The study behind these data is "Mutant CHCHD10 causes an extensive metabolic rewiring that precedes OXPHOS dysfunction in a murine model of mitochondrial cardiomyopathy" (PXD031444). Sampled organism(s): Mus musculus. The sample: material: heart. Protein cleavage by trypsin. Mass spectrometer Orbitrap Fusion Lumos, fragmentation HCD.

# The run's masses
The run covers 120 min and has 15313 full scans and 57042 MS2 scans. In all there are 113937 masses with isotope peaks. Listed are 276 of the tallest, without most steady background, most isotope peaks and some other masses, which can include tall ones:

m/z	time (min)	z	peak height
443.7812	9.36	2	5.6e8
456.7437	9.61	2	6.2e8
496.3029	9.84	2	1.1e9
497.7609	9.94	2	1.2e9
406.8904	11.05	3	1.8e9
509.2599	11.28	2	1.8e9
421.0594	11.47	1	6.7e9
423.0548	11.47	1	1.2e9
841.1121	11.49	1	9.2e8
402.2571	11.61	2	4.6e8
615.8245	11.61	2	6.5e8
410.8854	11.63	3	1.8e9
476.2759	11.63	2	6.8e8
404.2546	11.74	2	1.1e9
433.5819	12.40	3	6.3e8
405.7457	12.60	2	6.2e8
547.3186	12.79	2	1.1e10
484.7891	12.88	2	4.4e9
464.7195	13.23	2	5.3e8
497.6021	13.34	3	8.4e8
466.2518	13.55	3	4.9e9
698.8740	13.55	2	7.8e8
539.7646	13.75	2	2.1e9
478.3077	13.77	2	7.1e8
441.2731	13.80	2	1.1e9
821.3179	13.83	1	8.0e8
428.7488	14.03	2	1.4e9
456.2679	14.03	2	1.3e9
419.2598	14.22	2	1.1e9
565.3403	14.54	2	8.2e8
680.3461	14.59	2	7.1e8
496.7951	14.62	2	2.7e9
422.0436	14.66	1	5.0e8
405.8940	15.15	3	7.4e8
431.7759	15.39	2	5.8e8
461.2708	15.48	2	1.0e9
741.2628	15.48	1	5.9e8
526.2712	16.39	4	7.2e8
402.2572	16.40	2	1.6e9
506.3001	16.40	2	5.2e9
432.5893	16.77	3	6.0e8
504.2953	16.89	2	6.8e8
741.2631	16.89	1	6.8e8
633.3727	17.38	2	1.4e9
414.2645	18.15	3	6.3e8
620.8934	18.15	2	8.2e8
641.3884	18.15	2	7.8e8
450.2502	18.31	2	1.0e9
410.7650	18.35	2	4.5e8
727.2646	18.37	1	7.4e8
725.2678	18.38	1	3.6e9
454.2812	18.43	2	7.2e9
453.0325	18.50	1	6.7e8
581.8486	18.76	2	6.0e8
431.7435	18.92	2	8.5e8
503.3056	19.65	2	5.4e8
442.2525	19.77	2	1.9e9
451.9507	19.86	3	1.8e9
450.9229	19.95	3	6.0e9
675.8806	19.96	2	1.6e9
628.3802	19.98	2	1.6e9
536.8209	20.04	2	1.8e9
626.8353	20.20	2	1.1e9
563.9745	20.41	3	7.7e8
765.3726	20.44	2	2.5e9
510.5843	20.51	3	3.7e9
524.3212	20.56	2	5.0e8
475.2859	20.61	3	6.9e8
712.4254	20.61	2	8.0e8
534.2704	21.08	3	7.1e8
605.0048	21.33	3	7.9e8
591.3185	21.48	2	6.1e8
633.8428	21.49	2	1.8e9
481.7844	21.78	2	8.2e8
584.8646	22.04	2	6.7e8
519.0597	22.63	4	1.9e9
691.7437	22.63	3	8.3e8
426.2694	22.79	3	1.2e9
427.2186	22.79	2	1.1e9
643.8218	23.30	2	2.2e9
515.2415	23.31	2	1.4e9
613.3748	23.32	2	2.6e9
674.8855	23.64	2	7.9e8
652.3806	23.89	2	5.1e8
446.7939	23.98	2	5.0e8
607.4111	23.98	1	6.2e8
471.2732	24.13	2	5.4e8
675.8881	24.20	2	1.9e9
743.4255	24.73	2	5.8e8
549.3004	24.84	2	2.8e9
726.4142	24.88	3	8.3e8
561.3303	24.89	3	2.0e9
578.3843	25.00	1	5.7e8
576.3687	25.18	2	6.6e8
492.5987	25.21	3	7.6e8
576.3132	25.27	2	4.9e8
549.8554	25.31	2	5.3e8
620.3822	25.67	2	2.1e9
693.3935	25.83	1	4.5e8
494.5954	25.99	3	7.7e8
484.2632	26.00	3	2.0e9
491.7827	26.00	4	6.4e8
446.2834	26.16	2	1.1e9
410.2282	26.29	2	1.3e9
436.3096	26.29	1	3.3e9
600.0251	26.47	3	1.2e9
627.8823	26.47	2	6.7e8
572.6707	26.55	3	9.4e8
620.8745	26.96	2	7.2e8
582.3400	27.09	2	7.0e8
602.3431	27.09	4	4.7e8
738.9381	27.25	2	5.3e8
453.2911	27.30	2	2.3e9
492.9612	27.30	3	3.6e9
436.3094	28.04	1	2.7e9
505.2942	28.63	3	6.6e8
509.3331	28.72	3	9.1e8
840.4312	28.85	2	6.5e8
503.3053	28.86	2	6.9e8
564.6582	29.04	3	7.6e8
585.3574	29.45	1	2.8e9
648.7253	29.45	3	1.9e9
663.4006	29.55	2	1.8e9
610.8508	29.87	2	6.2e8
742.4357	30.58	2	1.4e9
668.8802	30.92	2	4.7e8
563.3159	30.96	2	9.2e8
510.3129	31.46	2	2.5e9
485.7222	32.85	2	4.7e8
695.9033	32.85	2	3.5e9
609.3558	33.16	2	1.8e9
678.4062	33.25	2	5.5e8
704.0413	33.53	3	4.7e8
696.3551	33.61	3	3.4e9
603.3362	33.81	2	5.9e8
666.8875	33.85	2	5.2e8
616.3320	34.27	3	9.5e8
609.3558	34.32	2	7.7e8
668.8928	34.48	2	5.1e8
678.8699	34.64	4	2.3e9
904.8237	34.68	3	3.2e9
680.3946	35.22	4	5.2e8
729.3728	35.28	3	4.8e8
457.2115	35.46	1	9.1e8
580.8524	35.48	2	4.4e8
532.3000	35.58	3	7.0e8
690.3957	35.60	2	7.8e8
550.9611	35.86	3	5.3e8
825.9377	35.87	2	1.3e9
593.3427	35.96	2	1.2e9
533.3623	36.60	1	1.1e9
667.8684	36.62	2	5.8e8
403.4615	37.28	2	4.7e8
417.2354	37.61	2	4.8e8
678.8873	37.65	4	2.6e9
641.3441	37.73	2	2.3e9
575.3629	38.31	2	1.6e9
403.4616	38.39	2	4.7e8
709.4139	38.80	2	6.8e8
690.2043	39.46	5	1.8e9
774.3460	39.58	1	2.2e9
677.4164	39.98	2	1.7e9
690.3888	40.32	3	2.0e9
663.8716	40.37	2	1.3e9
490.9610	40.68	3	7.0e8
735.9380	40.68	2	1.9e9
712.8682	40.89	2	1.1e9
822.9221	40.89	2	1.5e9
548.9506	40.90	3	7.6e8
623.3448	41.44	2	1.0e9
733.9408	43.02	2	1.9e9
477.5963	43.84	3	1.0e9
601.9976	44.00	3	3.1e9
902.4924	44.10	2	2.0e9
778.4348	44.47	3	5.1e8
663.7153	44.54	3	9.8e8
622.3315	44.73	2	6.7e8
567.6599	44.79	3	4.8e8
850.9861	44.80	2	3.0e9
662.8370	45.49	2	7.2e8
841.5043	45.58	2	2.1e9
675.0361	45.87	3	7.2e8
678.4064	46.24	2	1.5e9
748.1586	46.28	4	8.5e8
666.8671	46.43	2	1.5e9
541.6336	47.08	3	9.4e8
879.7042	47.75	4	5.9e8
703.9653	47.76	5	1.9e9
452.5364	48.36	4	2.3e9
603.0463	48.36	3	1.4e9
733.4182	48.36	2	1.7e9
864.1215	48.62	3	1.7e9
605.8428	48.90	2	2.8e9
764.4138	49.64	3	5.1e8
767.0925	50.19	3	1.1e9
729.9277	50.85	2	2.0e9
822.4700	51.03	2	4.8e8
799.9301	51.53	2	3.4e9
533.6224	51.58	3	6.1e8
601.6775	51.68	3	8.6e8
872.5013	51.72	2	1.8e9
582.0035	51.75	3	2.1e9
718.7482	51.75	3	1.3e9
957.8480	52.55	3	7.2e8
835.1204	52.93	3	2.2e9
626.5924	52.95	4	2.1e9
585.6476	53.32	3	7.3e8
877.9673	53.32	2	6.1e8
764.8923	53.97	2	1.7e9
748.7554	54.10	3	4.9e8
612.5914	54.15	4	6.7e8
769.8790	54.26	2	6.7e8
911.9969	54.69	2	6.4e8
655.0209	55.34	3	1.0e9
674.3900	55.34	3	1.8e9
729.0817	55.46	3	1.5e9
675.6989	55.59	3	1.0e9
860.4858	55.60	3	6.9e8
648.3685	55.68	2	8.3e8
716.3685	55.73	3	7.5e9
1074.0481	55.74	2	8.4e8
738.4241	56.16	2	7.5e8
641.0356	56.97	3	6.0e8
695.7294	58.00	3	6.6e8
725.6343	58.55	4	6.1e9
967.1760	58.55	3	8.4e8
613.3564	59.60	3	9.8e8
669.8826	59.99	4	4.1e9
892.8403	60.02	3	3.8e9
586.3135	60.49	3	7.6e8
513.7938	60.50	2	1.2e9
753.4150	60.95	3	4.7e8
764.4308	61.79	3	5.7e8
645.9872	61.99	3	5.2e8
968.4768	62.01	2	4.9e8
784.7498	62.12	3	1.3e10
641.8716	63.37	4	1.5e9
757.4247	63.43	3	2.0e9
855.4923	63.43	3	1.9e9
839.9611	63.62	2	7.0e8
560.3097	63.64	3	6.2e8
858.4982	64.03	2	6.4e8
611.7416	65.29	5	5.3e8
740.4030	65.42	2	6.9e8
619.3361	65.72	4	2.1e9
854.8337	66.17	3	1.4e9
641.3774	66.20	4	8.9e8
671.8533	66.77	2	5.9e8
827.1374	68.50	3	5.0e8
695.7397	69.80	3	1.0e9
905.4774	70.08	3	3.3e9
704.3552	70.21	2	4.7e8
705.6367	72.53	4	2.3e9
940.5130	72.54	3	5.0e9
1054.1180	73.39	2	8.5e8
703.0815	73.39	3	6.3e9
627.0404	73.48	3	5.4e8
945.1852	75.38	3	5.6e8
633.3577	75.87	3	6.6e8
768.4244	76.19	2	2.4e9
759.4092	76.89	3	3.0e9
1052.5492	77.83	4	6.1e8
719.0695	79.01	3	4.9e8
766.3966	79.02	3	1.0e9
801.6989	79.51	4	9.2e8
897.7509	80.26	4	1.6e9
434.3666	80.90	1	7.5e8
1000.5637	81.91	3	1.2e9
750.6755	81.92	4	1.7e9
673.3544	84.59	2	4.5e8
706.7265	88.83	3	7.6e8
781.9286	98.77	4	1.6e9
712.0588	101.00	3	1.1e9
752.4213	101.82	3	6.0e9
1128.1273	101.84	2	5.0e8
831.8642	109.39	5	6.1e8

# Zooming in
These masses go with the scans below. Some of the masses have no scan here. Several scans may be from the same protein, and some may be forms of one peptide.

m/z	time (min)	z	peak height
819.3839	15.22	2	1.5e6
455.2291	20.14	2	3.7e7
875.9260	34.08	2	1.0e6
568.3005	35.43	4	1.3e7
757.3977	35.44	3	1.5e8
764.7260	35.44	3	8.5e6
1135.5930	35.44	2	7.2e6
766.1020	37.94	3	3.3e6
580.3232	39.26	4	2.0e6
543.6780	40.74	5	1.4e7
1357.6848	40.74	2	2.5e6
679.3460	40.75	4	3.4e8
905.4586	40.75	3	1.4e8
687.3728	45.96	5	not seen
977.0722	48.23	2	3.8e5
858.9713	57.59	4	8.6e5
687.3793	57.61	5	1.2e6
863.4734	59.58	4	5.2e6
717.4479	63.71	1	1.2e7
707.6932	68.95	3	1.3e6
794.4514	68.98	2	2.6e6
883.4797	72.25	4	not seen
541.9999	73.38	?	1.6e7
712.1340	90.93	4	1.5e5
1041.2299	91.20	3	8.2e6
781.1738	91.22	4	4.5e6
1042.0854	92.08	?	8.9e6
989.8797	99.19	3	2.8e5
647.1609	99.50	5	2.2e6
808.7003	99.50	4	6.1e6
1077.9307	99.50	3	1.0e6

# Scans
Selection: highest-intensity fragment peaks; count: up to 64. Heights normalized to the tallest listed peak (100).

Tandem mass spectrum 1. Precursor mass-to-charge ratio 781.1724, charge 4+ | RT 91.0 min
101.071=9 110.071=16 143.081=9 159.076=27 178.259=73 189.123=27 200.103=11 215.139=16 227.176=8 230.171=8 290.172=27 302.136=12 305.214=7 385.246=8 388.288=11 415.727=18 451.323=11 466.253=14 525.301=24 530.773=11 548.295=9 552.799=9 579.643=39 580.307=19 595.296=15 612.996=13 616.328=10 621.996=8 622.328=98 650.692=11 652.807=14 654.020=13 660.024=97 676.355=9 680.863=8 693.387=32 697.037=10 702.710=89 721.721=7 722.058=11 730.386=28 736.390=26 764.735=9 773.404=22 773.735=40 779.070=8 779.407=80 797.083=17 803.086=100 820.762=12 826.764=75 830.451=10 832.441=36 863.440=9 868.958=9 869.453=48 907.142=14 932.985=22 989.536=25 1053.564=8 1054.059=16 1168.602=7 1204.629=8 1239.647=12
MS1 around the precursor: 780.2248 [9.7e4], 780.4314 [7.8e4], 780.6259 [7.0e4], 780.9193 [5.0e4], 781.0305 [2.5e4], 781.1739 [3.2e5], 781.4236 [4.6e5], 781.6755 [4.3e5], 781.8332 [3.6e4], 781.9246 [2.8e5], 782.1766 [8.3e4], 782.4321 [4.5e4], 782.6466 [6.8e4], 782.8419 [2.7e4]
Matched peaks:
- 189.123: y2 +GL
- 290.172: y3 +T
- 525.301: b2 +[TMTpro]-GY
- 693.387: b4 +PA
- 830.451: b5 +H
- 415.727: b5++
- 466.253: b6++ +T
- 530.773: b7++ +E
- 595.296: b8++ +E
- 652.807: b9++ +D
- 868.958: b10++ +K[TMTpro]
- 579.643: b10+++
- 932.985: b11++ +Q
- 622.328: b11+++
- 989.536: b12++ +I
- 660.024: b12+++
- 1053.564: b13++ +Q
- 702.710: b13+++
- 736.390: b14+++ +T
- 1168.602: b15++ +E
- 779.407: b15+++
- 803.086: b16+++ +A
- 1239.647: b17++ +A
- 826.764: b17+++
- 869.453: b18+++ +Q
- 907.142: b19+++ +L
- 385.246: y4-H2O
- 143.081: int AA
- 159.076: int TG
- 200.103: int AQ
- 215.139: int LT
- 227.176: int LL
- 302.136: int TEA
- 101.071: imm(Q)
- 110.071: imm(H)
- 305.214: cleaved tag
- 1054.059: b13++ 13C
Hits:
1. [TMTpro]-GYPAHTEEDK[TMTpro]QIQTEAAQLLTGL: 0.99
From: Regulator of microtubule dynamics protein 1 (Rmdn1, Q9DCV4)

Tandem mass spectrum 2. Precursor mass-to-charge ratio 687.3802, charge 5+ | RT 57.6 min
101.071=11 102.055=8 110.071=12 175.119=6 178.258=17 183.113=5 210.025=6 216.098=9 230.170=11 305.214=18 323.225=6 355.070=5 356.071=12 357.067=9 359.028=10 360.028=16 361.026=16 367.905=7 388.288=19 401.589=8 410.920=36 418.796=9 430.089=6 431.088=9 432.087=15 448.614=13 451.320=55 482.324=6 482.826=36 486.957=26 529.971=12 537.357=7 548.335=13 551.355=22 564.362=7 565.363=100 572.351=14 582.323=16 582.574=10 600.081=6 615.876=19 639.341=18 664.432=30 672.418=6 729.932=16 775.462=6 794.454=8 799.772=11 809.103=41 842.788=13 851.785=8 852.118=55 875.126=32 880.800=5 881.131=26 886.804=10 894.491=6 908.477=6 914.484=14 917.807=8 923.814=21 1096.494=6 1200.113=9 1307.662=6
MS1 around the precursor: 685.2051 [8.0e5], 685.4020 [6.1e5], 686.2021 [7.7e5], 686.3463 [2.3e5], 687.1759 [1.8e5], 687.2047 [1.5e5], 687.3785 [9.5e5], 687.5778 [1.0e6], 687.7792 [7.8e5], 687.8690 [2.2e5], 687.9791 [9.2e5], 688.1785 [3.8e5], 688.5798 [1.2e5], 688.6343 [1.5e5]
Matched peaks:
- 451.320: y1 +K[TMTpro]
- 565.363: y2 +N
- 664.432: y3 +V
- 418.796: b2++ +[TMTpro]-K[TMTpro]V
- 482.826: b3++ +Q
- 551.355: b4++ +H
- 367.905: b4+++
- 615.876: b5++ +E
- 410.920: b5+++
- 672.418: b6++ +L
- 448.614: b6+++
- 729.932: b7++ +D
- 486.957: b7+++
- 794.454: b8++ +E
- 529.971: b8+++
- 894.491: b10++ +AE
- 809.103: b16+++
- 852.118: b17+++ +E
- 881.131: b18+++ +S
- 923.814: b19+++ +Q
- 548.335: y2-NH3
- 775.462: y4-NH3
- 914.484: y14-H2O++
- 216.098: int SQ
- 101.071: imm(Q)
- 102.055: imm(E)
- 110.071: imm(H)
- 305.214: cleaved tag
Hits:
1. [TMTpro]-K[TMTpro]VQHELDEAEERAD[Dehydrated]IAESQVNK[TMTpro]: 0.30
2. [TMTpro]-K[TMTpro]VQHELDEAEE[Dehydrated]RADIAESQVNK[TMTpro]: 0.15
3. [TMTpro]-K[TMTpro]VQHELDEAEERADIAES[Dehydrated]QVNK[TMTpro]: 0.15
4. [TMTpro]-K[TMTpro]VQHELDEAEERADIAE[Dehydrated]SQVNK[TMTpro]: 0.15
The site of the modification is ambiguous.
From: Myosin-6 (Myh6, Q02566) (or a close relative)

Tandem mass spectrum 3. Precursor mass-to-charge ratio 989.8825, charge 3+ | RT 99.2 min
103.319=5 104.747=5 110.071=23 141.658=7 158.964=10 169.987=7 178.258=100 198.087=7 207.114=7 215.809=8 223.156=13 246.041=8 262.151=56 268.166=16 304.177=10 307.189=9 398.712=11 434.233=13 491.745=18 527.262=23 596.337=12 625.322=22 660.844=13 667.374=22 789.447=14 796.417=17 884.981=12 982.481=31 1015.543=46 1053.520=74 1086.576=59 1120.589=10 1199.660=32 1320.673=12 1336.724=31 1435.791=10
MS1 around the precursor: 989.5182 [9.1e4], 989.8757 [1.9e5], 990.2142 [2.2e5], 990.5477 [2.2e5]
Matched peaks:
- 262.151: y2 +SR
- 789.447: y7
- 1015.543: y9 +PE
- 1086.576: y10 +A
- 1199.660: y11 +I
- 1336.724: y12 +H
- 1435.791: y13 +V
- 596.337: b2 +[TMTpro]-YQ
- 667.374: b3 +A
- 796.417: b4 +E
- 982.481: b6 +AD
- 1053.520: b7 +A
- 1320.673: b10 +PVA
- 884.981: b14++
- 268.166: int APV
- 110.071: imm(H)
Hits:
1. [TMTpro]-YQAEADAPVALVVHIAPESVLIDSR: 0.90
From: Zinc phosphodiesterase ELAC protein 2 (Elac2, Q80Y81)

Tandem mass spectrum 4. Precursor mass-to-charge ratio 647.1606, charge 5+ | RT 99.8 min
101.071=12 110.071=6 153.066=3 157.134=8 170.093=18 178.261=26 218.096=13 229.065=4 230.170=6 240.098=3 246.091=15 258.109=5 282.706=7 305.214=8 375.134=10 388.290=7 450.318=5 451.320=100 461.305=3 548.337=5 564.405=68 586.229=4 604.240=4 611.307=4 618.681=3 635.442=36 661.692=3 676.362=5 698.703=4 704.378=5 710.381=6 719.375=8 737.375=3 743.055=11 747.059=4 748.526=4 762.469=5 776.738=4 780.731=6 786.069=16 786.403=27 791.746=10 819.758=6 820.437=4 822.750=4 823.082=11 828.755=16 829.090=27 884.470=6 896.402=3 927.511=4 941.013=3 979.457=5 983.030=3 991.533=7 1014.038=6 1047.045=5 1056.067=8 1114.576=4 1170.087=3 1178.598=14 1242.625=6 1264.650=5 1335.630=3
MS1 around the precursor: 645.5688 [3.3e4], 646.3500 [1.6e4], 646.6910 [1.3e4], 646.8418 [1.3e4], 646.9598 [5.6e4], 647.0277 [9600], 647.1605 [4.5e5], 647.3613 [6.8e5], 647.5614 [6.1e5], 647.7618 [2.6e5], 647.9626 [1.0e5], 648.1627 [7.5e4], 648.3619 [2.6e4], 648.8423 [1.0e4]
Matched peaks:
- 451.320: y1 +K[TMTpro]
- 564.405: y2 +L
- 282.706: y2++
- 635.442: y3 +A
- 748.526: y4 +I
- 246.091: b2 +NM
- 375.134: b3 +E
- 604.240: b5 +QT
- 1264.650: b8 +IK[TMTpro]D
- 1014.038: b14++
- 676.362: b14+++
- 719.375: b15+++ +E
- 743.055: b16+++ +A
- 1178.598: b17++ +E
- 786.069: b17+++
- 1242.625: b18++ +Q
- 828.755: b18+++
- 229.065: b2-NH3
- 586.229: b5-H2O
- 1170.087: b17-NH3++
- 218.096: a2
- 240.098: int EQ-H2O
- 258.109: int EQ
- 548.337: int K[TMTpro]D
- 762.469: int TIK[TMTpro]D
- 101.071: imm(Q)
- 110.071: imm(H)
- 305.214: cleaved tag
- 786.403: b17+++ 13C
- 829.090: b18+++ 13C
Hits:
1. NMEQTIK[TMTpro]DLQHRLDEAEQIALK[TMTpro]: 0.99
From: Myosin-6 (Myh6, Q02566) (or a close relative)

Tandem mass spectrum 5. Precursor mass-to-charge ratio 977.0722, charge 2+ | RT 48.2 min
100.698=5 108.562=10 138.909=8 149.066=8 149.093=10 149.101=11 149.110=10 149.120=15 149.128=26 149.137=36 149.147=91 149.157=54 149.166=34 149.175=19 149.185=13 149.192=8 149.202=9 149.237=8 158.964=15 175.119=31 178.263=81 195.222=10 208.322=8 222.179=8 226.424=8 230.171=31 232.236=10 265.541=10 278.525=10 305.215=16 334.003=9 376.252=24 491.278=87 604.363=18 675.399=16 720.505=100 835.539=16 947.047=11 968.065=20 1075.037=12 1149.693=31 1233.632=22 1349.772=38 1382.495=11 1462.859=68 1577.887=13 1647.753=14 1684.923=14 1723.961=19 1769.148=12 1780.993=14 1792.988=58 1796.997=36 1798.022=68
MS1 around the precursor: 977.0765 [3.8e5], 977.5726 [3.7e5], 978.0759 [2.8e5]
Matched peaks:
- 175.119: y1 +R
- 720.505: y3 +K[TMTpro]L
- 835.539: y4 +N[Deamidated]
- 1149.693: y7 +SQV
- 1349.772: y9 +AE
- 1462.859: y10 +I
- 1577.887: y11 +D
- 376.252: b1 +[TMTpro]-A
- 491.278: b2 +D
- 604.363: b3 +I
- 675.399: b4 +A
- 1233.632: b9
- 968.065: precursor-H2O++
- 305.215: cleaved tag
Hits:
1. [TMTpro]-ADIAESQVN[Deamidated]K[TMTpro]LR: 0.99
From: Myosin-6 (Myh6, Q02566) (or a close relative)

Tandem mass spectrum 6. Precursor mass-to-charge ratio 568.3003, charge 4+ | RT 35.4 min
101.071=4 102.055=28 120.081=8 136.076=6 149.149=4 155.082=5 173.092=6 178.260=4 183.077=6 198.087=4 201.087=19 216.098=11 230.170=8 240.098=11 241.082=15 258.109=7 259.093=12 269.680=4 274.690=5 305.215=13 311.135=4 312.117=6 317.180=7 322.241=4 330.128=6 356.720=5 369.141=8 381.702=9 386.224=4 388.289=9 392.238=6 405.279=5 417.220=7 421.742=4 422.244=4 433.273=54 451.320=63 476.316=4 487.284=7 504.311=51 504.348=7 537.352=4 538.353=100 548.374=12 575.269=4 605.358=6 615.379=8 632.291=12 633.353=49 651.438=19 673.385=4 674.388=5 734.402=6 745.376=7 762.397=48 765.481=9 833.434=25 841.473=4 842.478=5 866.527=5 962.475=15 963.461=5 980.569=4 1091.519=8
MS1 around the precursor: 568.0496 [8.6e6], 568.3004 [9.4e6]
Matched peaks:
- 451.320: y1 +K[TMTpro]
- 538.353: y2 +S
- 269.680: y2++
- 651.438: y3 +L
- 765.481: y4 +N
- 866.527: y5 +T
- 980.569: y6 +N
- 433.273: b1 +[TMTpro]-Q
- 504.311: b2 +A
- 633.353: b3 +E
- 762.397: b4 +E
- 833.434: b5 +A
- 962.475: b6 +E
- 1091.519: b7 +E
- 487.284: b2-NH3
- 745.376: b4-NH3
- 405.279: a1
- 476.316: a2
- 605.358: a3
- 734.402: a4
- 173.092: int AE-CO
- 183.077: int AE-H2O
- 198.087: int NT-H2O
- 201.087: int AE
- 216.098: int NT
- 240.098: int EQ-H2O
- 241.082: int EE-H2O
- 258.109: int EQ
- 259.093: int EE
- 312.117: int AEE-H2O
- 330.128: int AEE
- 101.071: imm(Q)
- 102.055: imm(E)
- 305.215: cleaved tag
Hits:
1. [TMTpro]-QAEEAEEQANTNLSK[TMTpro]: 0.99
From: Myosin-6 (Myh6, Q02566) (or a close relative)

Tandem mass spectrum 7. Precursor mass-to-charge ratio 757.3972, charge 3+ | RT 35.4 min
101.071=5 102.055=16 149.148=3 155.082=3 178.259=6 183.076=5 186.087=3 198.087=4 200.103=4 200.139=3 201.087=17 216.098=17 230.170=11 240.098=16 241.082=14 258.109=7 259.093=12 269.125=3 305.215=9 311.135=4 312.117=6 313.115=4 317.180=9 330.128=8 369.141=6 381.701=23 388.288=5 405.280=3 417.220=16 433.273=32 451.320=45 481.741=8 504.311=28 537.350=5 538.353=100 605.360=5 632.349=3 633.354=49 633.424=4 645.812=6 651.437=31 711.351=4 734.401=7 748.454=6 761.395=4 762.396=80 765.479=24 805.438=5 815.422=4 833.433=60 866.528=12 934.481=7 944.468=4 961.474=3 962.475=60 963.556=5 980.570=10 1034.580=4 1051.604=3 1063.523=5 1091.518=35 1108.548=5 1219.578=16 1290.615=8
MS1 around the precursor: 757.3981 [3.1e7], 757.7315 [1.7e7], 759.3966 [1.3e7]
The same neutral mass as scan 6, at another charge and at about the same time. The peaks in common include that scan's b6, b7, y1, y2, y3, y4, y5 and y6.
Matched peaks:
- 451.320: y1 +K[TMTpro]
- 538.353: y2 +S
- 651.437: y3 +L
- 765.479: y4 +N
- 866.528: y5 +T
- 980.570: y6 +N
- 1051.604: y7 +A
- 433.273: b1 +[TMTpro]-Q
- 504.311: b2 +A
- 633.354: b3 +E
- 762.396: b4 +E
- 833.433: b5 +A
- 962.475: b6 +E
- 1091.518: b7 +E
- 1219.578: b8 +Q
- 1290.615: b9 +A
- 633.424: y3-H2O
- 748.454: y4-NH3
- 1034.580: y7-NH3
- 815.422: b5-H2O
- 944.468: b6-H2O
- 405.280: a1
- 605.360: a3
- 734.401: a4
- 805.438: a5
- 934.481: a6
- 1063.523: a7
- 183.076: int AE-H2O
- 186.087: int AN
- 198.087: int NT-H2O
- 200.103: int QA
- 201.087: int AE
- 216.098: int NT
- 240.098: int EQ-H2O
- 241.082: int EE-H2O
- 258.109: int EQ
- 259.093: int EE
- 312.117: int AEE-H2O
- 330.128: int AEE
- 101.071: imm(Q)
- 102.055: imm(E)
- 305.215: cleaved tag
Hits:
1. [TMTpro]-QAEEAEEQANTNLSK[TMTpro]: 0.99
From: Myosin-6 (Myh6, Q02566) (or a close relative)

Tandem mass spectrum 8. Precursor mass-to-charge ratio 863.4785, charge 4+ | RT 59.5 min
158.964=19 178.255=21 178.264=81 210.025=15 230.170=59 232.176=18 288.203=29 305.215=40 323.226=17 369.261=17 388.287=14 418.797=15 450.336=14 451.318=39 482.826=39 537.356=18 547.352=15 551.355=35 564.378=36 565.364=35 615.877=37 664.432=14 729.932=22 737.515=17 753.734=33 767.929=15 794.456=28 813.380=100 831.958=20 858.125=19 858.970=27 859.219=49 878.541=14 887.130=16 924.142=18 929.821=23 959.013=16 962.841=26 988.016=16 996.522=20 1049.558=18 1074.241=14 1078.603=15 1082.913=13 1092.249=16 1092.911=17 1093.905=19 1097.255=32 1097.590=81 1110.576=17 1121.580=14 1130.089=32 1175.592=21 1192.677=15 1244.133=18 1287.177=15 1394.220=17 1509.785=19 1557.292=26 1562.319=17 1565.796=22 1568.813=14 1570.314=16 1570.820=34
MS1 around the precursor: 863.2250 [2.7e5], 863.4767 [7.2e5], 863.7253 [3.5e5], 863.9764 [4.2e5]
Matched peaks:
- 451.318: y1 +K[TMTpro]
- 565.364: y2 +N
- 664.432: y3 +V
- 1192.677: y8
- 767.929: y11++ +RAD
- 1175.592: y18++
- 1244.133: y19++ +H
- 737.515: b1 +[TMTpro]-K[TMTpro]
- 369.261: b1++
- 418.797: b2++ +V
- 482.826: b3++ +Q
- 551.355: b4++ +H
- 615.877: b5++ +E
- 729.932: b7++ +LD
- 794.456: b8++ +E
- 959.013: b11++ +AEE
- 1130.089: b14++ +RAD
- 753.734: b14+++
- 858.125: b17+++ +IAE
- 887.130: b18+++ +S
- 1394.220: b19++ +Q
- 929.821: b19+++
- 962.841: b20+++ +V
- 547.352: y2-H2O
- 988.016: y15-H2O++
- 1121.580: b14-NH3++
- 858.970: precursor-H2O++++
- 859.219: precursor-NH3++++
- 305.215: cleaved tag
Hits:
1. [TMTpro]-K[TMTpro]VQHELDEAEERADIAESQVNK[TMTpro]: 0.90
From: Myosin-6 (Myh6, Q02566) (or a close relative)

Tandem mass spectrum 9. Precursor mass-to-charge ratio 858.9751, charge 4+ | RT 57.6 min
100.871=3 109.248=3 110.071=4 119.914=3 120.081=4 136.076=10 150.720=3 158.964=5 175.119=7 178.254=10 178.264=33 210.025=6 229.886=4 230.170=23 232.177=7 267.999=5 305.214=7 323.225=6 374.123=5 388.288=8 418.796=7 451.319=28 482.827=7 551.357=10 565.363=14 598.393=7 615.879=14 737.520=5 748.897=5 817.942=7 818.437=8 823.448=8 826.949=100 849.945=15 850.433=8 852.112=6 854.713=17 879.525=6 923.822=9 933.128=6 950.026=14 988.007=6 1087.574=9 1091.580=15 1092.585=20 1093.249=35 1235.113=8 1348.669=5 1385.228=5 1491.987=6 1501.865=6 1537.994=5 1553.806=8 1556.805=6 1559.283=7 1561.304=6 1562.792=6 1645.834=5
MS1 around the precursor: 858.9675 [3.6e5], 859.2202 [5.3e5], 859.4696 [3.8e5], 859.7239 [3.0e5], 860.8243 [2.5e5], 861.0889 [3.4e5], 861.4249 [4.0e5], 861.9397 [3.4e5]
Matched peaks:
- 451.319: y1 +K[TMTpro]
- 565.363: y2 +N
- 879.525: y5 +SQV
- 823.448: y12++
- 988.007: y15++ +EAE
- 1235.113: y19++
- 1348.669: y21++ +VQ
- 737.520: b1 +[TMTpro]-K[TMTpro]
- 418.796: b2++ +V
- 482.827: b3++ +Q
- 551.357: b4++ +H
- 615.879: b5++ +E
- 950.026: b11++
- 852.112: b17+++
- 1385.228: b19++ +SQ
- 923.822: b19+++
- 854.713: precursor-NH3++++
- 110.071: imm(H)
- 305.214: cleaved tag
Hits:
1. [TMTpro]-K[TMTpro]VQHELDEAEE[Dehydrated]RADIAESQVNK[TMTpro]: 0.25
2. [TMTpro]-K[TMTpro]VQHELDEAEERAD[Dehydrated]IAESQVNK[TMTpro]: 0.20
3. [TMTpro]-K[TMTpro]VQHELDEAE[Dehydrated]ERADIAESQVNK[TMTpro]: 0.10
4. [TMTpro]-K[TMTpro]VQHELDE[Dehydrated]AEERADIAESQVNK[TMTpro]: 0.10
The site of the modification is ambiguous.
From: Myosin-6 (Myh6, Q02566) (or a close relative), if the peptide is right

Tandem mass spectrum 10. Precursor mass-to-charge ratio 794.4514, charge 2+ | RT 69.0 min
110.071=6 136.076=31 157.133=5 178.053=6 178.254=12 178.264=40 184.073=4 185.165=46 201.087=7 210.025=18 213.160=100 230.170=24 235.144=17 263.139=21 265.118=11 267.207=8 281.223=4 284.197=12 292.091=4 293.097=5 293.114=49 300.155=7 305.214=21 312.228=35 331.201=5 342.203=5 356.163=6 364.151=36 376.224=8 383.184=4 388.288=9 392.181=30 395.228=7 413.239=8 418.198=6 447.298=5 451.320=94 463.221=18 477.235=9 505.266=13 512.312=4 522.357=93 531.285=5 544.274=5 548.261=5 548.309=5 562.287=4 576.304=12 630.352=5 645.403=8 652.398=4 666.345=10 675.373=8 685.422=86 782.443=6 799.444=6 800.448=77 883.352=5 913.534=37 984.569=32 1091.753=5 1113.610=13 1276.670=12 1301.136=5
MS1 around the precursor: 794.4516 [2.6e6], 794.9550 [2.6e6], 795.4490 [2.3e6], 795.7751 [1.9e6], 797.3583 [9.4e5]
Matched peaks:
- 451.320: y1 +K[TMTpro]
- 522.357: y2 +A
- 685.422: y3 +Y
- 800.448: y4 +D
- 913.534: y5 +L
- 984.569: y6 +A
- 1113.610: y7 +E
- 1276.670: y8 +Y
- 213.160: b2 +VL
- 312.228: b3 +V
- 675.373: b6 +YEA
- 782.443: y4-H2O
- 548.309: y7-H2O++
- 185.165: a2
- 201.087: int EA
- 235.144: int VY-CO
- 263.139: int VY
- 265.118: int YE-CO
- 293.114: int YE
- 300.155: int ALD
- 364.151: int YEA
- 376.224: int LVY
- 392.181: int VYE
- 463.221: int VYEA
- 477.235: int YEAL
- 505.266: int LVYE
- 136.076: imm(Y)
- 305.214: cleaved tag
Hits:
1. VLVYEALDYAK[TMTpro]: 0.99
From: Regulator of microtubule dynamics protein 1 (Rmdn1, Q9DCV4)

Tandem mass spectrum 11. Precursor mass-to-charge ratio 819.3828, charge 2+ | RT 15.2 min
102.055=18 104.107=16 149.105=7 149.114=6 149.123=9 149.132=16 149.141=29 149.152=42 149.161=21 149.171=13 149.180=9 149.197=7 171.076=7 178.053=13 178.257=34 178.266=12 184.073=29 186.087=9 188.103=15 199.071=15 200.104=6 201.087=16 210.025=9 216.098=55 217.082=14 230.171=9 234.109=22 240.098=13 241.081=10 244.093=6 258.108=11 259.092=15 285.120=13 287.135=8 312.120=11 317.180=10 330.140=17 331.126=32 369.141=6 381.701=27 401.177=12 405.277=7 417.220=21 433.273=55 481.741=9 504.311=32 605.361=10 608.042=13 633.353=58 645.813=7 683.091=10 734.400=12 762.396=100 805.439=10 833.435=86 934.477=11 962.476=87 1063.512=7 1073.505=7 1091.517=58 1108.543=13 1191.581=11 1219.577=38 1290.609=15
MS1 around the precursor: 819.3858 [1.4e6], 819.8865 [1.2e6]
Against scan 7, this peptide measures about 632.42 Da lighter. Shared peaks include scan 7's b2, b3, b4, b5, b6, b7, b8 and b9. Moved by the same mass: that scan's y5 to 234.109 (y2 here).
Matched peaks:
- 234.109: y2 +TN
- 433.273: b1 +[TMTpro]-Q
- 504.311: b2 +A
- 633.353: b3 +E
- 762.396: b4 +E
- 833.435: b5 +A
- 962.476: b6 +E
- 1091.517: b7 +E
- 1219.577: b8 +Q
- 1290.609: b9 +A
- 216.098: y2-H2O
- 217.082: y2-NH3
- 330.140: y3-H2O
- 331.126: y3-NH3
- 401.177: y4-H2O
- 1073.505: b7-H2O
- 405.277: a1
- 605.361: a3
- 734.400: a4
- 805.439: a5
- 934.477: a6
- 1191.581: a8
- 186.087: int AN
- 200.104: int QA
- 201.087: int AE
- 240.098: int EQ-H2O
- 241.081: int EE-H2O
- 258.108: int EQ
- 259.092: int EE
- 287.135: int ANT
- 102.055: imm(E)
Hits:
1. [TMTpro]-QAEEAEEQANTN: 0.99
From: Myosin-6 (Myh6, Q02566) (or a close relative)

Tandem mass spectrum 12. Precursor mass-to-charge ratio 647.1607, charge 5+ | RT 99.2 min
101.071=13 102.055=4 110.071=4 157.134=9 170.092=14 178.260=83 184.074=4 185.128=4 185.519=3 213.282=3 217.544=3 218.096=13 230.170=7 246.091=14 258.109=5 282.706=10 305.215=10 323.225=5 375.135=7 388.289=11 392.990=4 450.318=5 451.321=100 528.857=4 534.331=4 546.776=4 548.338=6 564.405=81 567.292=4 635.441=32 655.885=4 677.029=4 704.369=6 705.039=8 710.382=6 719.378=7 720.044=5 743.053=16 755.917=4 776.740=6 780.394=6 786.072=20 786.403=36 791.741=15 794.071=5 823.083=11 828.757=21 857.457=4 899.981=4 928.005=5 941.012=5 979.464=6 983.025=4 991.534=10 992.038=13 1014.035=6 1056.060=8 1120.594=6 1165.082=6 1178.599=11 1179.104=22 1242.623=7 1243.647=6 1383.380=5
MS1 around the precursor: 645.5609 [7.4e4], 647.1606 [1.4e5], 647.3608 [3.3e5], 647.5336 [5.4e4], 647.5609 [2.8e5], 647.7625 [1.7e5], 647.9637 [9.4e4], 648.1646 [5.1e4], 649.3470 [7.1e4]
The same precursor as scan 4. The peaks in common include scan 4's b17++, b17+++, b18++, b18+++, y1, y2, y2++ and y3.
Matched peaks:
- 451.321: y1 +K[TMTpro]
- 564.405: y2 +L
- 282.706: y2++
- 635.441: y3 +A
- 246.091: b2 +NM
- 375.135: b3 +E
- 899.981: b12++
- 1014.035: b14++ +LD
- 719.378: b15+++ +E
- 743.053: b16+++ +A
- 1178.599: b17++ +E
- 786.072: b17+++
- 1242.623: b18++ +Q
- 828.757: b18+++
- 218.096: a2
- 157.134: int IA-CO
- 185.128: int IA
- 258.109: int EQ
- 548.338: int K[TMTpro]D
- 101.071: imm(Q)
- 102.055: imm(E)
- 110.071: imm(H)
- 305.215: cleaved tag
- 786.403: b17+++ 13C
- 1179.104: b17++ 13C
Hits:
1. NMEQTIK[TMTpro]DLQHRLDEAEQIALK[TMTpro]: 0.99
From: Myosin-6 (Myh6, Q02566) (or a close relative)

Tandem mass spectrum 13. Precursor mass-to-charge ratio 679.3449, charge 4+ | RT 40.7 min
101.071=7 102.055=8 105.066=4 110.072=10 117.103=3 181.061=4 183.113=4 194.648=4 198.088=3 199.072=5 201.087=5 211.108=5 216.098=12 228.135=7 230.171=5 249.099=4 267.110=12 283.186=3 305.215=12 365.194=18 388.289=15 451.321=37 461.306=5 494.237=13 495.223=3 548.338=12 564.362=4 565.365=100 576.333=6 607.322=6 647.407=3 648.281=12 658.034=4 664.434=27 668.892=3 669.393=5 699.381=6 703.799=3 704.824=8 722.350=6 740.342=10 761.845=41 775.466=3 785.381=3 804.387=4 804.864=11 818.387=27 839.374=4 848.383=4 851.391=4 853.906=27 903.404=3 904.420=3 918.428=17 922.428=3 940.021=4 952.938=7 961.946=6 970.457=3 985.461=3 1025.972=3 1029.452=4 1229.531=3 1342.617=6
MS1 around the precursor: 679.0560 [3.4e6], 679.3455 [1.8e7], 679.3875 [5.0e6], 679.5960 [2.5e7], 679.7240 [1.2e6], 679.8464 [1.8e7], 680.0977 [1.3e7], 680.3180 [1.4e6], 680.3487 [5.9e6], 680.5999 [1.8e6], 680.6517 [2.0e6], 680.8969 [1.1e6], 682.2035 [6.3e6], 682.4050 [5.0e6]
Compared with scan 8, the neutral mass is about 736.53 Da lighter. Recurring here: that scan's y1, y2 and y3. Shifted by that mass, divided by the ion's charge: that scan's b19++ to 1025.972 (b18++ here).
Matched peaks:
- 451.321: y1 +K[TMTpro]
- 565.365: y2 +N
- 283.186: y2++
- 664.434: y3 +V
- 228.135: b2 +VQ
- 365.194: b3 +H
- 494.237: b4 +E
- 607.322: b5 +L
- 722.350: b6 +D
- 851.391: b7 +E
- 922.428: b8 +A
- 761.845: b13++
- 818.387: b14++ +I
- 853.906: b15++ +A
- 918.428: b16++ +E
- 961.946: b17++ +S
- 1025.972: b18++ +Q
- 548.338: y2-NH3
- 647.407: y3-NH3
- 775.466: y4-NH3
- 211.108: b2-NH3
- 904.420: b8-H2O
- 952.938: b17-H2O++
- 198.088: int SQ-H2O
- 201.087: int EA
- 216.098: int SQ
- 249.099: int HE-H2O
- 267.110: int HE
- 495.223: int HELD
- 101.071: imm(Q)
- 102.055: imm(E)
- 110.072: imm(H)
- 305.215: cleaved tag
Hits:
1. VQHELDEAEERADIAESQVNK[TMTpro]: 0.99
From: Myosin-6 (Myh6, Q02566) (or a close relative)

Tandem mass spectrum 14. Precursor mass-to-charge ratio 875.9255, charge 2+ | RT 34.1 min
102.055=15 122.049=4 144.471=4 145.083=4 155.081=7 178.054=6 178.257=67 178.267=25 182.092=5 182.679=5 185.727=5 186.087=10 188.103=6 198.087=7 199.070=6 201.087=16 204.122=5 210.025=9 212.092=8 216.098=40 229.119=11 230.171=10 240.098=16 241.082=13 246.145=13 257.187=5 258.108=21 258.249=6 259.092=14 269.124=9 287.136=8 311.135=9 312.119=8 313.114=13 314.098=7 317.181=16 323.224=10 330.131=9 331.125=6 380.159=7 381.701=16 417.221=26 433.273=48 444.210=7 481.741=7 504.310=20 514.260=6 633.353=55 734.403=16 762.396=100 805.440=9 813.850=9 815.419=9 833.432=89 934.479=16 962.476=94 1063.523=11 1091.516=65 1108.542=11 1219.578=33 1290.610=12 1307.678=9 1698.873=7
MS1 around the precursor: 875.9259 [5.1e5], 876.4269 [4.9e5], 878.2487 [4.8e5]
Relative to scan 11, this peptide measures about 113.09 Da heavier. Recurring here: scan 11's b2, b3, b4, b5, b6, b7, b8 and b9.
Matched peaks:
- 246.145: y2 +NL
- 433.273: b1 +[TMTpro]-Q
- 504.310: b2 +A
- 633.353: b3 +E
- 762.396: b4 +E
- 833.432: b5 +A
- 962.476: b6 +E
- 1091.516: b7 +E
- 1219.578: b8 +Q
- 1290.610: b9 +A
- 229.119: y2-NH3
- 444.210: y4-NH3
- 514.260: y5-H2O
- 815.419: b5-H2O
- 734.403: a4
- 805.440: a5
- 934.479: a6
- 1063.523: a7
- 186.087: int AN
- 188.103: int NT-CO
- 198.087: int NT-H2O
- 201.087: int AE
- 216.098: int NT
- 240.098: int EQ-H2O
- 241.082: int EE-H2O
- 258.108: int EQ
- 259.092: int EE
- 269.124: int ANT-H2O
- 287.136: int ANT
- 312.119: int AEE-H2O
- 330.131: int AEE
- 102.055: imm(E)
Hits:
1. [TMTpro]-QAEEAEEQANTNL: 0.99
From: Myosin-6 (Myh6, Q02566) (or a close relative)

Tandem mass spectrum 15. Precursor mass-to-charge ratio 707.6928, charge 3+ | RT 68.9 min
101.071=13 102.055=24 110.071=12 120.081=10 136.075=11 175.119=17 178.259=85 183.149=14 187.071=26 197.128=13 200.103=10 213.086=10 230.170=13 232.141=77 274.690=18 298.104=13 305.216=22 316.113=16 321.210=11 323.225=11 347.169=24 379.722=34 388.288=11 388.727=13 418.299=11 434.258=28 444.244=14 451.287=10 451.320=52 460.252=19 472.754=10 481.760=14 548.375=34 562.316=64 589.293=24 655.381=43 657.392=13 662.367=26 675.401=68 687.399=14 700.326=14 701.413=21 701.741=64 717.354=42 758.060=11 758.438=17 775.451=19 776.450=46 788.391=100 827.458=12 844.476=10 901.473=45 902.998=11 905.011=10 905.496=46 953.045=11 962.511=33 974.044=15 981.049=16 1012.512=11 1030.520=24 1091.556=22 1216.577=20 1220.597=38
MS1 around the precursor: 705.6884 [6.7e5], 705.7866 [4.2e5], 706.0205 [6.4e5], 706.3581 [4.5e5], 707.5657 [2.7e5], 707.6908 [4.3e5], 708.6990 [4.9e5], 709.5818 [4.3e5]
Matched peaks:
- 175.119: y1 +R
- 232.141: y2 +G
- 347.169: y3 +D
- 460.252: y4 +I
- 589.293: y5 +E
- 717.354: y6 +Q
- 788.391: y7 +A
- 901.473: y8 +I
- 1030.520: y9 +E
- 1216.577: y11 +GE
- 434.258: b1 +[TMTpro]-E
- 562.316: b2 +Q
- 675.401: b3 +L
- 776.450: b4 +T
- 905.496: b5 +E
- 962.511: b6 +G
- 1091.556: b7 +E
- 1220.597: b8 +E
- 700.326: y6-NH3
- 1012.512: y9-H2O
- 657.392: b3-H2O
- 758.438: b4-H2O
- 187.071: int EG
- 200.103: int AQ
- 298.104: int EGE-H2O
- 316.113: int EGE
- 101.071: imm(Q)
- 102.055: imm(E)
- 305.216: cleaved tag
Hits:
1. [TMTpro]-EQLTEGEEIAQEIDGR: 0.99
From: Rho GTPase-activating protein 35 (Arhgap35, Q91YM2)

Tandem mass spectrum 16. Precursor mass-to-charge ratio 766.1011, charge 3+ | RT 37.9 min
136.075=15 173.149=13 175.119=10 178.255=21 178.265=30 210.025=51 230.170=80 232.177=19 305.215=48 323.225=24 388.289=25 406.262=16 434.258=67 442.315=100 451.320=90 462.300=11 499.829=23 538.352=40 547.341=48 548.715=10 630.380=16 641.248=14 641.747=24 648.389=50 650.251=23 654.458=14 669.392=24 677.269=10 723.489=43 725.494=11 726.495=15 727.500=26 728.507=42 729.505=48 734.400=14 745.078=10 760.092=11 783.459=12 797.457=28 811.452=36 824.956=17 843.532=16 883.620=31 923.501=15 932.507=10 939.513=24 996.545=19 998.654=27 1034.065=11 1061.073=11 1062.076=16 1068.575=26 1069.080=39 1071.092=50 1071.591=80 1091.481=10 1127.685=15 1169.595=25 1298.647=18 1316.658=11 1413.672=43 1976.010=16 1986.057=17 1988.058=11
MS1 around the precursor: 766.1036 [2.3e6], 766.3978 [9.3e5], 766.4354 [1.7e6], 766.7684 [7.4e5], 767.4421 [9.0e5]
Matched peaks:
- 451.320: y1 +K[TMTpro]
- 883.620: y2 +K[TMTpro]
- 442.315: y2++
- 998.654: y3 +D
- 499.829: y3++
- 1127.685: y4 +E
- 824.956: y8++
- 434.258: b1 +[TMTpro]-E
- 547.341: b2 +L
- 648.389: b3 +T
- 811.452: b4 +Y
- 939.513: b5 +Q
- 1169.595: b7 +TE
- 1298.647: b8 +E
- 1413.672: b9 +D
- 923.501: b10++ +K[TMTpro]
- 630.380: b3-H2O
- 406.262: a1
- 783.459: a4
- 760.092: precursor-H2O+++
- 136.075: imm(Y)
- 305.215: cleaved tag
Hits:
1. [TMTpro]-ELTYQTEEDK[TMTpro]K[TMTpro]: 0.99
From: Myosin-6 (Myh6, Q02566)

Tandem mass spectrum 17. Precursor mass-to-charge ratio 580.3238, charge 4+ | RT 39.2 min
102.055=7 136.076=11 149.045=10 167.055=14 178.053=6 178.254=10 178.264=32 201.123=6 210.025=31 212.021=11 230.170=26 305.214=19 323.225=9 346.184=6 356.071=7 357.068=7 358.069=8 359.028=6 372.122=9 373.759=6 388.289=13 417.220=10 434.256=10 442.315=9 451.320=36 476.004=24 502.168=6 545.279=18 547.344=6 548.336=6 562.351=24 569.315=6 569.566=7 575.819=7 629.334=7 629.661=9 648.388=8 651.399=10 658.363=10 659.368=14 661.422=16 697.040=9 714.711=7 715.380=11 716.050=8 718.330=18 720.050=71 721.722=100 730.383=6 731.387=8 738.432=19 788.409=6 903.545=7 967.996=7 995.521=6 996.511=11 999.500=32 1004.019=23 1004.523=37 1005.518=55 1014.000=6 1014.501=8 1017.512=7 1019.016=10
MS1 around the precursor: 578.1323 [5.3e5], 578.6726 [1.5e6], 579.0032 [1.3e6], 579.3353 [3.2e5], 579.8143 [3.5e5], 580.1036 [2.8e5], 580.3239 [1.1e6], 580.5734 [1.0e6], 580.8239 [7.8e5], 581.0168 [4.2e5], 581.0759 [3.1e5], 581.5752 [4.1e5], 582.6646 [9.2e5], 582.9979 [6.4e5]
Matched peaks:
- 451.320: y1 +K[TMTpro]
- 442.315: y2++ +K[TMTpro]
- 434.256: b1 +[TMTpro]-E
- 547.344: b2 +L
- 648.388: b3 +T
- 575.819: precursor-H2O++++
- 102.055: imm(E)
- 136.076: imm(Y)
- 305.214: cleaved tag
Hits:
1. [TMTpro]-ELTYQTEEDK[TMTpro]K[TMTpro] with a sodium ion in place of a proton (+21.982 Da) (unlocalised): 0.40
From: Myosin-6 (Myh6, Q02566), if the peptide is right

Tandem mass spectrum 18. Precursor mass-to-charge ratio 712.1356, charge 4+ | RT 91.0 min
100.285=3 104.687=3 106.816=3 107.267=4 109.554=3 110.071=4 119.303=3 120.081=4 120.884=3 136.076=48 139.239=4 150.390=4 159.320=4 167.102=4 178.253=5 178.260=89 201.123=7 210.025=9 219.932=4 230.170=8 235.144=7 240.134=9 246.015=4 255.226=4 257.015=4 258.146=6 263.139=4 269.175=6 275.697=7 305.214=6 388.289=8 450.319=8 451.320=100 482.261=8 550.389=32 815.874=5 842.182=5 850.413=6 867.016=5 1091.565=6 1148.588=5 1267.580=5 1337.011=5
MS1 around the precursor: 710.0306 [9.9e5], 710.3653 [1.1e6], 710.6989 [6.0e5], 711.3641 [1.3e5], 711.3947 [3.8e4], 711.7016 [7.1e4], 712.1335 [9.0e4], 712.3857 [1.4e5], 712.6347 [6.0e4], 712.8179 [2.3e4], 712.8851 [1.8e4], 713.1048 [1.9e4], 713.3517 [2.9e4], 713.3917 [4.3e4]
Matched peaks: nothing assigned
Hits: unknown

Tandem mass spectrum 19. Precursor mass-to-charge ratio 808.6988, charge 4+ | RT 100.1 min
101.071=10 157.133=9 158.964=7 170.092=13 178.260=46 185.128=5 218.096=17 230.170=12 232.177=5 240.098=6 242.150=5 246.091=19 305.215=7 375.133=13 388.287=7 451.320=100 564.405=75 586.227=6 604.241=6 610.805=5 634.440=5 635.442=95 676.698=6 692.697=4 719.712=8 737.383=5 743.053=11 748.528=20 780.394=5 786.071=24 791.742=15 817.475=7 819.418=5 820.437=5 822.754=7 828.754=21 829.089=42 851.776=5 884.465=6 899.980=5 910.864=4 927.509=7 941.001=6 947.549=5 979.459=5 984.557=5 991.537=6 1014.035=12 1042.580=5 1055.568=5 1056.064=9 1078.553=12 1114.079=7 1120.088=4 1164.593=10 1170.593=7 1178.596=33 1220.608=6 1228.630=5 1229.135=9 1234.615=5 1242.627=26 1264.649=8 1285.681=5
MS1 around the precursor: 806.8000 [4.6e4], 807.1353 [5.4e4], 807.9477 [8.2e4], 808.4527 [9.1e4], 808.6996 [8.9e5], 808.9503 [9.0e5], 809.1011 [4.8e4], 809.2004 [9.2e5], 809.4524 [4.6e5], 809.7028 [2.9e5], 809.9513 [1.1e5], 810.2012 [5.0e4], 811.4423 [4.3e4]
Same neutral mass as scan 4, at another charge and at about the same time. The peaks in common include that scan's b17++, b17+++, b18++, b18+++, y1, y2, y3 and y4.
Matched peaks:
- 451.320: y1 +K[TMTpro]
- 564.405: y2 +L
- 635.442: y3 +A
- 748.528: y4 +I
- 984.557: y14++
- 246.091: b2 +NM
- 375.133: b3 +E
- 604.241: b5 +QT
- 1264.649: b8 +IK[TMTpro]D
- 899.980: b12++
- 1014.035: b14++ +LD
- 1078.553: b15++ +E
- 1114.079: b16++ +A
- 743.053: b16+++
- 1178.596: b17++ +E
- 786.071: b17+++
- 1242.627: b18++ +Q
- 828.754: b18+++
- 586.227: b5-H2O
- 218.096: a2
- 157.133: int IA-CO
- 185.128: int IA
- 242.150: int LQ
- 101.071: imm(Q)
- 305.215: cleaved tag
- 829.089: b18+++ 13C
Hits:
1. NMEQTIK[TMTpro]DLQHRLDEAEQIALK[TMTpro]: 0.99
From: Myosin-6 (Myh6, Q02566) (or a close relative)

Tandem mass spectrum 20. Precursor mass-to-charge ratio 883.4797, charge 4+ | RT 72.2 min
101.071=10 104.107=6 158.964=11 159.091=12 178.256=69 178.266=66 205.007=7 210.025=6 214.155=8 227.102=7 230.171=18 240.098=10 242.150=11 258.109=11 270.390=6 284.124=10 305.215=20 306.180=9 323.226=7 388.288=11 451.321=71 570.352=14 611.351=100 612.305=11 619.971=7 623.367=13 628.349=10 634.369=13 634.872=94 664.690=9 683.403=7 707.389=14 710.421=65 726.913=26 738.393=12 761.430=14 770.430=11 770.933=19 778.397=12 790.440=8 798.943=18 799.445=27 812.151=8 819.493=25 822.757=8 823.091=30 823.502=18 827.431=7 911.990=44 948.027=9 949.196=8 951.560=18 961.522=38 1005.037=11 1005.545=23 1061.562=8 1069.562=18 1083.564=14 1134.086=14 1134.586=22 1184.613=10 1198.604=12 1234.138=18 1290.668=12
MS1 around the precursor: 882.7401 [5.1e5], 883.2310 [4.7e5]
Matched peaks:
- 451.321: y1 +K[TMTpro]
- 611.351: y2 +C[Carbamidomethyl]
- 306.180: y2++
- 710.421: y3 +V
- 823.502: y4 +L
- 951.560: y5 +Q
- 707.389: b4
- 570.352: b5++ +K[TMTpro]
- 634.872: b6++ +E
- 683.403: b7++ +P
- 726.913: b8++ +S
- 770.430: b9++ +S
- 798.943: b10++ +G
- 911.990: b12++ +PE
- 961.522: b13++ +V
- 1005.037: b14++ +S
- 1069.562: b15++ +E
- 1134.086: b16++ +E
- 214.155: int LQ-CO
- 227.102: int EP
- 240.098: int EQ-H2O
- 242.150: int LQ
- 258.109: int EQ
- 284.124: int GPE
- 101.071: imm(Q)
- 305.215: cleaved tag
- 770.933: b9++ 13C
- 799.445: b10++ 13C
- 1005.545: b14++ 13C
- 1134.586: b16++ 13C
Hits:
1. [TMTpro]-SLSDK[TMTpro]EPSSGPEVSEEQALQLVC[Carbamidomethyl]K[TMTpro] as its M+1 isotope: 0.70
2. [TMTpro]-SLSDK[TMTpro]EPSSGPEVSEEQ[Deamidated]ALQLVC[Carbamidomethyl]K[TMTpro]: 0.20
Deamidation and a 13C precursor both add about 1 Da.
From: Ubiquitin conjugation factor E4 B (Ube4b, Q9ES00)

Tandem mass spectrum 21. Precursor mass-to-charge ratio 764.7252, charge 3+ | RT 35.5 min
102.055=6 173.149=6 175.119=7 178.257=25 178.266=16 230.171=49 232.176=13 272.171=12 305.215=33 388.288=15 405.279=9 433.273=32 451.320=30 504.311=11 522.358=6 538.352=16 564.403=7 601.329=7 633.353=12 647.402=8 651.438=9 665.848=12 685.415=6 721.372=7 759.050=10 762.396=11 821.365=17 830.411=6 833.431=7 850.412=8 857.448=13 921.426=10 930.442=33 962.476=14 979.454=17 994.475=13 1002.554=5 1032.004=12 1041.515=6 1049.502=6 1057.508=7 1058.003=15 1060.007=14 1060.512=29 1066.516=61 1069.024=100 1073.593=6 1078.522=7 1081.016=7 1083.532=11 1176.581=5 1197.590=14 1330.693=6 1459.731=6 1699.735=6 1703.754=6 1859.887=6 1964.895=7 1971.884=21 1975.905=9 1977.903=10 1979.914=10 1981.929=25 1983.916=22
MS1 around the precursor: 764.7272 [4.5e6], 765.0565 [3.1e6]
Matched peaks: nothing assigned
Hits: no confident match

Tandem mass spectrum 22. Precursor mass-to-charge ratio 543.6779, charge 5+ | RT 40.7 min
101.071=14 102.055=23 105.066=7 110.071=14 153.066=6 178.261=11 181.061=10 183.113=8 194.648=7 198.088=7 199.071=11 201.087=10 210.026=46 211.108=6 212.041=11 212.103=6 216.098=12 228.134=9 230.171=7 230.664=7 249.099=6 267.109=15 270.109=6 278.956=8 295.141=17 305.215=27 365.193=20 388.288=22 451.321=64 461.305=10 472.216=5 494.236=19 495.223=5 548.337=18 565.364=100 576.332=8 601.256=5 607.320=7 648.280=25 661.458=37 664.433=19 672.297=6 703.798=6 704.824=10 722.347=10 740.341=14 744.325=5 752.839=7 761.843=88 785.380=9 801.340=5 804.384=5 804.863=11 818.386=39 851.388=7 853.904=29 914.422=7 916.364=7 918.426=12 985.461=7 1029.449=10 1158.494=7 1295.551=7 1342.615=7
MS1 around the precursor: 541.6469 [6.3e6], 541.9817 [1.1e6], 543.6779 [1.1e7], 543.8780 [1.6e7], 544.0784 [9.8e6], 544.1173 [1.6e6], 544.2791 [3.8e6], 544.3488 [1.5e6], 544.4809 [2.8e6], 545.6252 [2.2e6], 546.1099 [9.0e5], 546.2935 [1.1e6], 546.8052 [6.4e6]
Same neutral mass as scan 13, in a different charge state and at about the same time. The peaks in common include that scan's b7, b13++, b14++, b15++, b16++, y1, y2 and y3.
Matched peaks:
- 451.321: y1 +K[TMTpro]
- 565.364: y2 +N
- 664.433: y3 +V
- 228.134: b2 +VQ
- 365.193: b3 +H
- 494.236: b4 +E
- 607.320: b5 +L
- 722.347: b6 +D
- 851.388: b7 +E
- 761.843: b13++
- 818.386: b14++ +I
- 853.904: b15++ +A
- 918.426: b16++ +E
- 548.337: y2-NH3
- 211.108: b2-NH3
- 752.839: b13-H2O++
- 198.088: int SQ-H2O
- 201.087: int EA
- 216.098: int SQ
- 249.099: int HE-H2O
- 267.109: int HE
- 472.216: int ERAD
- 495.223: int HELD
- 101.071: imm(Q)
- 102.055: imm(E)
- 110.071: imm(H)
- 305.215: cleaved tag
Hits:
1. VQHELDEAEERADIAESQVNK[TMTpro]: 0.99
From: Myosin-6 (Myh6, Q02566) (or a close relative)

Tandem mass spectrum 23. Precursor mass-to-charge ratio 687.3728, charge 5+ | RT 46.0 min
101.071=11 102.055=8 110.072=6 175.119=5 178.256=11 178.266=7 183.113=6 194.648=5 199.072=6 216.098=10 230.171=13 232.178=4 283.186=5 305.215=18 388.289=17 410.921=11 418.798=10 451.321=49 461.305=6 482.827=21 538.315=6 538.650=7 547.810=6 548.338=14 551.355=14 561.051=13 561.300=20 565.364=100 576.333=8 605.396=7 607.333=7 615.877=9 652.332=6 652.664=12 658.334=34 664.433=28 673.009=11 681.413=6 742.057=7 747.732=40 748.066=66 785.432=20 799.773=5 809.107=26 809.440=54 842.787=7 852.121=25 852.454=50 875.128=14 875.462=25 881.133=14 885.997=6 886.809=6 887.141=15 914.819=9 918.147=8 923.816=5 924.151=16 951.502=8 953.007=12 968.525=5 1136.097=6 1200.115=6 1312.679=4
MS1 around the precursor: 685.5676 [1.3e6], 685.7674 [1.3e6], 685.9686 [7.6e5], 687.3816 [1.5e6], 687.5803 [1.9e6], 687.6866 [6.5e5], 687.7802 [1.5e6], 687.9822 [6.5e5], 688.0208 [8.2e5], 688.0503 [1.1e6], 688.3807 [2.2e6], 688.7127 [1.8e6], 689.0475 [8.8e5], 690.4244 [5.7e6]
Matched peaks:
- 451.321: y1 +K[TMTpro]
- 565.364: y2 +N
- 283.186: y2++
- 664.433: y3 +V
- 418.798: b2++ +[TMTpro]-K[TMTpro]V
- 482.827: b3++ +Q
- 551.355: b4++ +H
- 615.877: b5++ +E
- 410.921: b5+++
- 747.732: b14+++
- 785.432: b15+++ +I
- 809.107: b16+++ +A
- 852.121: b17+++ +E
- 881.133: b18+++ +S
- 923.816: b19+++ +Q
- 548.338: y2-NH3
- 1312.679: b18-NH3++
- 216.098: int SQ
- 101.071: imm(Q)
- 102.055: imm(E)
- 110.072: imm(H)
- 305.215: cleaved tag
- 748.066: b14+++ 13C
- 809.440: b16+++ 13C
- 852.454: b17+++ 13C
Hits:
1. [TMTpro]-K[TMTpro]VQHELDEAEERAD[Dehydrated]IAESQVNK[TMTpro]: 0.20
2. [TMTpro]-K[TMTpro]VQHELD[Dehydrated]EAEERADIAESQVNK[TMTpro]: 0.15
3. [TMTpro]-K[TMTpro]VQHELDEAE[Dehydrated]ERADIAESQVNK[TMTpro]: 0.10
4. [TMTpro]-K[TMTpro]VQHELDEAEE[Dehydrated]RADIAESQVNK[TMTpro]: 0.10
The site of the modification is ambiguous.
From: Myosin-6 (Myh6, Q02566) (or a close relative), if the peptide is right

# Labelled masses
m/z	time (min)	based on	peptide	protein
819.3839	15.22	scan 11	[TMTpro]-QAEEAEEQANTN	Myh6 (or a close relative)
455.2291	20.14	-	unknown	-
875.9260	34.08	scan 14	[TMTpro]-QAEEAEEQANTNL	Myh6 (or a close relative)
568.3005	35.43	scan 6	[TMTpro]-QAEEAEEQANTNLSK[TMTpro]	Myh6 (or a close relative)
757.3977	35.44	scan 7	[TMTpro]-QAEEAEEQANTNLSK[TMTpro]	Myh6 (or a close relative)
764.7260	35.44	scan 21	unknown	-
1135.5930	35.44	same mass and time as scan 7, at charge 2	[TMTpro]-QAEEAEEQANTNLSK[TMTpro]	Myh6 (or a close relative)
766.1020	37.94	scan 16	[TMTpro]-ELTYQTEEDK[TMTpro]K[TMTpro]	Myh6
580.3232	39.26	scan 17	[TMTpro]-ELTYQTEEDK[TMTpro]K[TMTpro] + a sodium ion in place of a proton (+21.982 Da) (site open) (only a guess)	Myh6, if the peptide is right
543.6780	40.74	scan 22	VQHELDEAEERADIAESQVNK[TMTpro]	Myh6 (or a close relative)
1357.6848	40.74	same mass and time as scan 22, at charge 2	VQHELDEAEERADIAESQVNK[TMTpro]	Myh6 (or a close relative)
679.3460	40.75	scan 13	VQHELDEAEERADIAESQVNK[TMTpro]	Myh6 (or a close relative)
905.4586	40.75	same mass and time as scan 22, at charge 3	VQHELDEAEERADIAESQVNK[TMTpro]	Myh6 (or a close relative)
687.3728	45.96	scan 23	[TMTpro]-K[TMTpro]VQHELDEAEERAD[Dehydrated]IAESQVNK[TMTpro] (only a guess)	Myh6 (or a close relative), if the peptide is right
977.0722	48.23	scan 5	[TMTpro]-ADIAESQVN[Deamidated]K[TMTpro]LR	Myh6 (or a close relative)
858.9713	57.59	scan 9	[TMTpro]-K[TMTpro]VQHELDEAEE[Dehydrated]RADIAESQVNK[TMTpro] (only a guess)	Myh6 (or a close relative), if the peptide is right
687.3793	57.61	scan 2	[TMTpro]-K[TMTpro]VQHELDEAEERAD[Dehydrated]IAESQVNK[TMTpro] (site uncertain)	Myh6 (or a close relative)
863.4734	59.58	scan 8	[TMTpro]-K[TMTpro]VQHELDEAEERADIAESQVNK[TMTpro]	Myh6 (or a close relative)
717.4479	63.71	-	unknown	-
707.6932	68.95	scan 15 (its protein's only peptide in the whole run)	[TMTpro]-EQLTEGEEIAQEIDGR	Arhgap35 (rests on one peptide)
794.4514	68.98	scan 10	VLVYEALDYAK[TMTpro]	Rmdn1
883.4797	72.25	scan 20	[TMTpro]-SLSDK[TMTpro]EPSSGPEVSEEQALQLVC[Carbamidomethyl]K[TMTpro] as its M+1 isotope (uncertain)	Ube4b
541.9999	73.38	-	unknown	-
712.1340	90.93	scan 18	unknown	-
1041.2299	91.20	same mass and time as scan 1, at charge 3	[TMTpro]-GYPAHTEEDK[TMTpro]QIQTEAAQLLTGL	Rmdn1
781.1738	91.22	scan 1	[TMTpro]-GYPAHTEEDK[TMTpro]QIQTEAAQLLTGL	Rmdn1
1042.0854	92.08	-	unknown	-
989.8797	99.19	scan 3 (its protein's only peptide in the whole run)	[TMTpro]-YQAEADAPVALVVHIAPESVLIDSR	Elac2 (rests on one peptide)
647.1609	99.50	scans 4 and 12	NMEQTIK[TMTpro]DLQHRLDEAEQIALK[TMTpro]	Myh6 (or a close relative)
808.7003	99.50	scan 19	NMEQTIK[TMTpro]DLQHRLDEAEQIALK[TMTpro]	Myh6 (or a close relative)
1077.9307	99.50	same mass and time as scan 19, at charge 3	NMEQTIK[TMTpro]DLQHRLDEAEQIALK[TMTpro]	Myh6 (or a close relative)

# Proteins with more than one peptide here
- Scans 1 and 10: 2 peptides of Regulator of microtubule dynamics protein 1 (Rmdn1, Q9DCV4). These scans cover residues 136-146 and 283-305 of its 305 residues.
- Scans 2, 4, 5, 6, 7, 8, 11, 12, 13, 14, 16, 19 and 22: 8 peptides of Myosin-6 (Myh6, Q02566). These scans cover residues 1787-1808, 1851-1861, 1883-1897 and 1900-1923 of its 1938 residues. 7 of the peptides could also come from a close relative. Scans 9, 17 and 23 may belong here too.